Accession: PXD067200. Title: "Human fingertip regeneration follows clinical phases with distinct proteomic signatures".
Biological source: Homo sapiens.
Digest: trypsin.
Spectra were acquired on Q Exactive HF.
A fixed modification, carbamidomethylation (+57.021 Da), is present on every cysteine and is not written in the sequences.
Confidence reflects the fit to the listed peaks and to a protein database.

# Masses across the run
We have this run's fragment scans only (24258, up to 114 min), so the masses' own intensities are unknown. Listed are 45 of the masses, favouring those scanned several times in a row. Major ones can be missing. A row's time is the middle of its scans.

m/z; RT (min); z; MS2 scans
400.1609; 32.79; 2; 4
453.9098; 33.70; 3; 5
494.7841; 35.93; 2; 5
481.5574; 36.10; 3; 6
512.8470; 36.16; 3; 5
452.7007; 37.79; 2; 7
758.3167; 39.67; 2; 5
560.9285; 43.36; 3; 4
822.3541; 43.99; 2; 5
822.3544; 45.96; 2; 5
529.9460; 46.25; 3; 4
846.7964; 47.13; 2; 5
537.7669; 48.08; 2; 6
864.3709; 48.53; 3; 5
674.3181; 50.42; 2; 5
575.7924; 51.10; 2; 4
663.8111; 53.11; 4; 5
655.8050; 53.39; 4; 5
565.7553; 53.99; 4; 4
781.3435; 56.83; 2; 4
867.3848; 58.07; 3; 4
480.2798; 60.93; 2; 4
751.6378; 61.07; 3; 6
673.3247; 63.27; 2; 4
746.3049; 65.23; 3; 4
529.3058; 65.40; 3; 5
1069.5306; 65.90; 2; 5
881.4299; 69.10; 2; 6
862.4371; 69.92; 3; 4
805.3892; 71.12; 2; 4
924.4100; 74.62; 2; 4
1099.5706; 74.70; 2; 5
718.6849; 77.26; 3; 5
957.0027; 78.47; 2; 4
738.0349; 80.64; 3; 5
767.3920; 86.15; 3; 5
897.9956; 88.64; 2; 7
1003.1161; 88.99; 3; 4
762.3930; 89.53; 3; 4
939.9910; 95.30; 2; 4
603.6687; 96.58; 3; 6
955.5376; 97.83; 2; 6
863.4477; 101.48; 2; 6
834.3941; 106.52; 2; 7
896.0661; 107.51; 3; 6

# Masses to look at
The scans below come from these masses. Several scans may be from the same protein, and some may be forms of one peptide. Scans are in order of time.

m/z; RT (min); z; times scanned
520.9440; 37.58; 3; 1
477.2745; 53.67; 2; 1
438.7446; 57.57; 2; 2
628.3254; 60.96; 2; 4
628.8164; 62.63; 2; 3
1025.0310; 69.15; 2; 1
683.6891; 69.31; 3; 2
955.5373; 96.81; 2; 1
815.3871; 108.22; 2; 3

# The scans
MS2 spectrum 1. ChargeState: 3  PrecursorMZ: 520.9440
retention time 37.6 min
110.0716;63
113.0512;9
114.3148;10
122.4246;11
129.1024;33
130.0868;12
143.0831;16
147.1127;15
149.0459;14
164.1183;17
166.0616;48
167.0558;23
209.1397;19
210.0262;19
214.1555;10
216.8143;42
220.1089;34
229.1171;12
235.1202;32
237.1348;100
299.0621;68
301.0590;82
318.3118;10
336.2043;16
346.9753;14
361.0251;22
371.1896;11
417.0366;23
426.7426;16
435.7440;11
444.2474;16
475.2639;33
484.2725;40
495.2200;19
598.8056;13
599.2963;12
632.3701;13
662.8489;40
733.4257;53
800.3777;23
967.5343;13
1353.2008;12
Marked peaks: imm(H) (110.0716), y1-H2O (129.1024), y1-NH3 (130.0868), y1 (147.1127), a2 (209.1397), internal-VE (229.1171), internal-PH (235.1202), b2 (237.1348), b3 (336.2043), y7-H2O++ (426.7426), y7++ (435.7440), y8-H2O++ (475.2639), y8++ (484.2725), internal-HVEE (495.2200), y5 (632.3701), y11++ (662.8489), y6 (733.4257), y8 (967.5343)
Possible sequences:
- VHVEEPHTETVRK: firm

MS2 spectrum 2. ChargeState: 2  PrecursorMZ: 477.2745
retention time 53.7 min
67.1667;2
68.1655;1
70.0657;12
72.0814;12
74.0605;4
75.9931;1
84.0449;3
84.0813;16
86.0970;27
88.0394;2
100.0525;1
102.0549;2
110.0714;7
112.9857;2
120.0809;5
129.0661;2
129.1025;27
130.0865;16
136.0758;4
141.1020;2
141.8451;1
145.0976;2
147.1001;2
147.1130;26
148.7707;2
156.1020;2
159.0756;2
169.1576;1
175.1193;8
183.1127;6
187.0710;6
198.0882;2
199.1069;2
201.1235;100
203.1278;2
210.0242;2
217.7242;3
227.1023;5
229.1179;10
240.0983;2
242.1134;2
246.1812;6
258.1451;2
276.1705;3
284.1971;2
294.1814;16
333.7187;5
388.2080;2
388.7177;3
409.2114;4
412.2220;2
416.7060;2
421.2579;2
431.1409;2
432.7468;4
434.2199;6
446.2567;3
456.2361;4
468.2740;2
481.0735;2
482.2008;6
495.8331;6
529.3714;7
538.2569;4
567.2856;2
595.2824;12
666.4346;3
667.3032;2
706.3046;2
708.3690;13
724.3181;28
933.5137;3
Marked peaks: imm(V) (72.0814), imm(T) (74.0605), imm(K-NH3) (84.0813), imm(L/I) (86.0970), a1 (102.0549), imm(H) (110.0714), y1-H2O (129.1025), y1-NH3 (130.0865), y1 (147.1130), a2 (159.0756), b2 (187.0710), y2 (246.1812), internal-GLL (284.1971), y6++ (333.7187), internal-HGLL (421.2579), precursor-H2O++ (468.2740), b5 (482.2008), y5 (529.3714), a6 (567.2856), b6 (595.2824), y6 (666.4346), b7 (708.3690)
Possible sequences:
- [+27.9949]-TGTHGLLVK: tentative
- T[+27.9949]GTHGLLVK: speculative
- TGT[+27.9949]HGLLVK: speculative
These differ only in where the modification sits.

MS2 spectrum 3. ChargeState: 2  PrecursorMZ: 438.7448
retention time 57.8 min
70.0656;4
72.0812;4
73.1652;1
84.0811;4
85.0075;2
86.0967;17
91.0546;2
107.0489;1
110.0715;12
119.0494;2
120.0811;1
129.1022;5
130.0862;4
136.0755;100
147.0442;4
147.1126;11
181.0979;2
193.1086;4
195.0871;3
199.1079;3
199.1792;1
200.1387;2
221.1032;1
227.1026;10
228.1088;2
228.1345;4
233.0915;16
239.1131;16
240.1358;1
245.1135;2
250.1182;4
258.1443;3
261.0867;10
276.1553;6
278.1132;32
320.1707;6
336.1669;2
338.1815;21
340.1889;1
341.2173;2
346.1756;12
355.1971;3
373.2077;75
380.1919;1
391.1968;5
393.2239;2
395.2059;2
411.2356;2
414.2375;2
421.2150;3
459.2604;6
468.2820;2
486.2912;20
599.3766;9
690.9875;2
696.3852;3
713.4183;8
Marked peaks: imm(P) (70.0656), imm(K-NH3) (84.0811), imm(L/I) (86.0967), y1-H2O (129.1022), y1-NH3 (130.0862), imm(Y) (136.0755), y1 (147.1126), internal-PE-CO (199.1079), internal-NL-CO (200.1387), internal-PE (227.1026), internal-NL (228.1345), a2 (250.1182), y2-H2O (258.1443), b2-NH3 (261.0867), y2 (276.1553), b2 (278.1132), internal-LPE (340.1889), internal-NLL (341.2173), y3-H2O (355.1971), y3 (373.2077), b3 (391.1968), y4-H2O (468.2820), y4 (486.2912), y5 (599.3766), y6-NH3 (696.3852), y6 (713.4183)
Possible sequences:
- YNLLPEK: tentative
- YNILPEK: tentative
The sequence fits with Ile and with Leu.

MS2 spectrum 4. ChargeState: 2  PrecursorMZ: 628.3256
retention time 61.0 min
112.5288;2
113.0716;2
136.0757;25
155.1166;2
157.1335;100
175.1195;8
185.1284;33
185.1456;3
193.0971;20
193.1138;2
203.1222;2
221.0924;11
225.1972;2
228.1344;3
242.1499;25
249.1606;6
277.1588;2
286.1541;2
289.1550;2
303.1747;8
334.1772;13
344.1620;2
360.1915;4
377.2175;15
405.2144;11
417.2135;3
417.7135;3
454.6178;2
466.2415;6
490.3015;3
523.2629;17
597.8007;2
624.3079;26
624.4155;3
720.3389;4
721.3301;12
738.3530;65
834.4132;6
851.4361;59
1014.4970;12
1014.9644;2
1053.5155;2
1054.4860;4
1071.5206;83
Marked peaks: imm(Y) (136.0757), a2 (157.1335), y1 (175.1195), b2 (185.1284), internal-GY-CO (193.0971), internal-GY (221.0924), internal-LN (228.1344), b3 (242.1499), y2-NH3 (286.1541), y2 (303.1747), internal-IGY (334.1772), a4 (377.2175), b4 (405.2144), y7-H2O++ (417.2135), y7-NH3++ (417.7135), y3 (466.2415), y4 (523.2629), y5 (624.3079), y6-H2O (720.3389), y6-NH3 (721.3301), y6 (738.3530), y7-NH3 (834.4132), y7 (851.4361), y8 (1014.4970), y9-H2O (1053.5155), y9-NH3 (1054.4860), y9 (1071.5206)
Possible sequences:
- AIGYLNTGYQR: firm

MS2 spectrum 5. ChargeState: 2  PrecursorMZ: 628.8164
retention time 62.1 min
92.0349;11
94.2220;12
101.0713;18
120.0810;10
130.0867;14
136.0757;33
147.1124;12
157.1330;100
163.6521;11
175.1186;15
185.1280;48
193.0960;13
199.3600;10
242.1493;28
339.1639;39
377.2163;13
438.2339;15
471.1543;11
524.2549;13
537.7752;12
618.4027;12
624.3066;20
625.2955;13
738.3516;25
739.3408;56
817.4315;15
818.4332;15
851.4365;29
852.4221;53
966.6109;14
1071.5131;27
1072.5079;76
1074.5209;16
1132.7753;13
Relative to scan 4, the neutral mass is about 0.98 Da heavier. The peaks in common include scan 4's b2, b3 and y1. Shifted by that mass: that scan's y4 to 524.2549, y5 to 625.2955, y6 to 739.3408, y7 to 852.4221, y9 to 1072.5079.
Marked peaks: imm(Y) (136.0757), a2 (157.1330), y1 (175.1186), b2 (185.1280), b3 (242.1493), y4 (524.2549), y5 (625.2955), y6 (739.3408), y7 (852.4221), y9 (1072.5079)
Possible sequences:
- AIGYLNTGYQ[+0.9840]R: good
- AIGYLN[+0.9840]TGYQR: speculative
These differ only in where the modification sits.

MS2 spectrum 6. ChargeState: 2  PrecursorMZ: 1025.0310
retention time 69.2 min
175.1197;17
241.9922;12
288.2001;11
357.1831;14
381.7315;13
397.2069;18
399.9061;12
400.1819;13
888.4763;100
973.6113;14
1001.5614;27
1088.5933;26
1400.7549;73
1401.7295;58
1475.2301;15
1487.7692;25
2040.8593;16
Marked peaks: y1 (175.1197), y2 (288.2001), b4-H2O (397.2069), internal-SPSQ (400.1819), y8 (888.4763), y9 (1001.5614), y10 (1088.5933), y14 (1487.7692)
Possible sequences:
- VDLSFSPSQSLPASHAHLR: good

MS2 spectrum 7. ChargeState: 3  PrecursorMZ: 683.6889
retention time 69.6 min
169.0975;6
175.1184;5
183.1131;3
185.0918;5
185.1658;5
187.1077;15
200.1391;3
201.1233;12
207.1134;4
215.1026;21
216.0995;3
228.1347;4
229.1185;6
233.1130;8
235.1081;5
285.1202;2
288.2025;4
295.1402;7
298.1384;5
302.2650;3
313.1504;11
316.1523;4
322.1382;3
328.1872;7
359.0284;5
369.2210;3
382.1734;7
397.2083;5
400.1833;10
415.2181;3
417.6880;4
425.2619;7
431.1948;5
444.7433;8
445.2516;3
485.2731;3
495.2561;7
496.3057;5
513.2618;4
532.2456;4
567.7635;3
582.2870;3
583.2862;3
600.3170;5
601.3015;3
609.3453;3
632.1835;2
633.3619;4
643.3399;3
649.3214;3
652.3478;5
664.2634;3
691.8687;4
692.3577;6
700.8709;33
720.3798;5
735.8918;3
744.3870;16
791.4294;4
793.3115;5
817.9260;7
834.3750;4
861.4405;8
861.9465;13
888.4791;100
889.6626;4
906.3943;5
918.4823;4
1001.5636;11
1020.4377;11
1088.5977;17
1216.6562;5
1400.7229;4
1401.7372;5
The same neutral mass as scan 6, in a different charge state and at about the same time. Recurring here: scan 6's y1, y2, y8, y9 and y10.
Marked peaks: internal-PA (169.0975), y1 (175.1184), internal-LS-H2O (183.1131), internal-SP (185.0918), a2 (187.1077), internal-LS (201.1233), internal-SF-CO (207.1134), b2 (215.1026), internal-SQ (216.0995), internal-DL (229.1185), internal-SF (235.1081), y2 (288.2025), internal-PSQ-H2O (295.1402), internal-DLS-H2O (298.1384), internal-PSQ (313.1504), internal-DLS (316.1523), internal-SFS (322.1382), b3 (328.1872), b4-H2O (397.2083), internal-SPSQ (400.1833), b4 (415.2181), y3 (425.2619), y8++ (444.7433), y4 (496.3057), y11-NH3++ (600.3170), y5 (633.3619), y12-H2O++ (643.3399), b6 (649.3214), y12++ (652.3478), y13-H2O++ (691.8687), y13-NH3++ (692.3577), y13++ (700.8709), y14++ (744.3870), y7 (791.4294), y15++ (817.9260), y16++ (861.4405), y16++ iso1 (861.9465), y8 (888.4791), y9 (1001.5636), y10 (1088.5977), y11 (1216.6562), y13 (1400.7229), y13 iso1 (1401.7372)
Possible sequences:
- VDLSFSPSQSLPASHAHLR: firm

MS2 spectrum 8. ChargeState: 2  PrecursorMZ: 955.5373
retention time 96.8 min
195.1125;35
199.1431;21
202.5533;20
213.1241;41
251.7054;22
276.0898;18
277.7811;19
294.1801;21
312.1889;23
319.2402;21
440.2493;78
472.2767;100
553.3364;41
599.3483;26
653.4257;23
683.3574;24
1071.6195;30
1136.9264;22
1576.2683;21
Marked peaks: b2-H2O (195.1125), b2 (213.1241), b3-H2O (294.1801), b3 (312.1889), b4 (440.2493), y4 (472.2767), b5 (553.3364)
Possible sequences:
- [+26.0157]-VSVQLEASPAFLAVPVEK: tentative

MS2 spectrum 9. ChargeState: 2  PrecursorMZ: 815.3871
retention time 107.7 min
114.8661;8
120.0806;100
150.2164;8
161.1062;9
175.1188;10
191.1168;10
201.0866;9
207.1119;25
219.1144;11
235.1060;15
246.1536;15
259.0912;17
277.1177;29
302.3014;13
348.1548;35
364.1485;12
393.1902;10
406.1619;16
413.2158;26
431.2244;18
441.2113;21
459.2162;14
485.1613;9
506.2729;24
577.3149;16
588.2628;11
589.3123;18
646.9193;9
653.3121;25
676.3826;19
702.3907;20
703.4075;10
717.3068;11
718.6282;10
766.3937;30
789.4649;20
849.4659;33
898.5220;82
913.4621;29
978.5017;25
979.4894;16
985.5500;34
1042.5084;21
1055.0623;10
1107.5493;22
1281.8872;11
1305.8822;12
Marked peaks: imm(F) (120.0806), y1 (175.1188), b2-H2O (207.1119), y2 (246.1536), internal-SFE (364.1485), y3 (393.1902), internal-FEE (406.1619), a4 (431.2244), b4-H2O (441.2113), b4 (459.2162), y4 (506.2729), b5 (588.2628), y5-CH4SO (589.3123), y5 (653.3121), y6-CH4SO (702.3907), b6 (717.3068), y6 (766.3937), y7-CH4SO (849.4659), y7 (913.4621), y8-CH4SO (978.5017), y8 (1042.5084), y9-CH4SO (1107.5493)
Possible sequences:
- [-17.0265]-QLSFEEFIM[+15.9949]LM[+15.9949]AR: firm

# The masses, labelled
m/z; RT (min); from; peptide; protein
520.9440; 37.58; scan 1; VHVEEPHTETVRK; A2M
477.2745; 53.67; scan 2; [+27.9949]-TGTHGLLVK (site uncertain); A2M
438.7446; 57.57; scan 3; YNLLPEK (I or L uncertain); A2M (or a close relative)
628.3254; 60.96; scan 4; AIGYLNTGYQR; A2M
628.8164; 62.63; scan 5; AIGYLNTGYQ[+0.9840]R (site uncertain); A2M
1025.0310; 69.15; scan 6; VDLSFSPSQSLPASHAHLR; A2M
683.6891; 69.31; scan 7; VDLSFSPSQSLPASHAHLR; A2M
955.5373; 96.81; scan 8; [+26.0157]-VSVQLEASPAFLAVPVEK (only a guess); A2M, if the peptide is right
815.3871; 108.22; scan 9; [-17.0265]-QLSFEEFIM[+15.9949]LM[+15.9949]AR; S100A9

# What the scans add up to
- Scans 1, 2, 3, 4, 5, 6 and 7: 5 peptides of Alpha-2-macroglobulin (A2M, P01023). These scans cover residues 508-516, 568-586, 619-625, 721-733 and 1004-1014 of its 1474 residues. 1 of the peptides could also come from a close relative. Scan 8 may belong here too.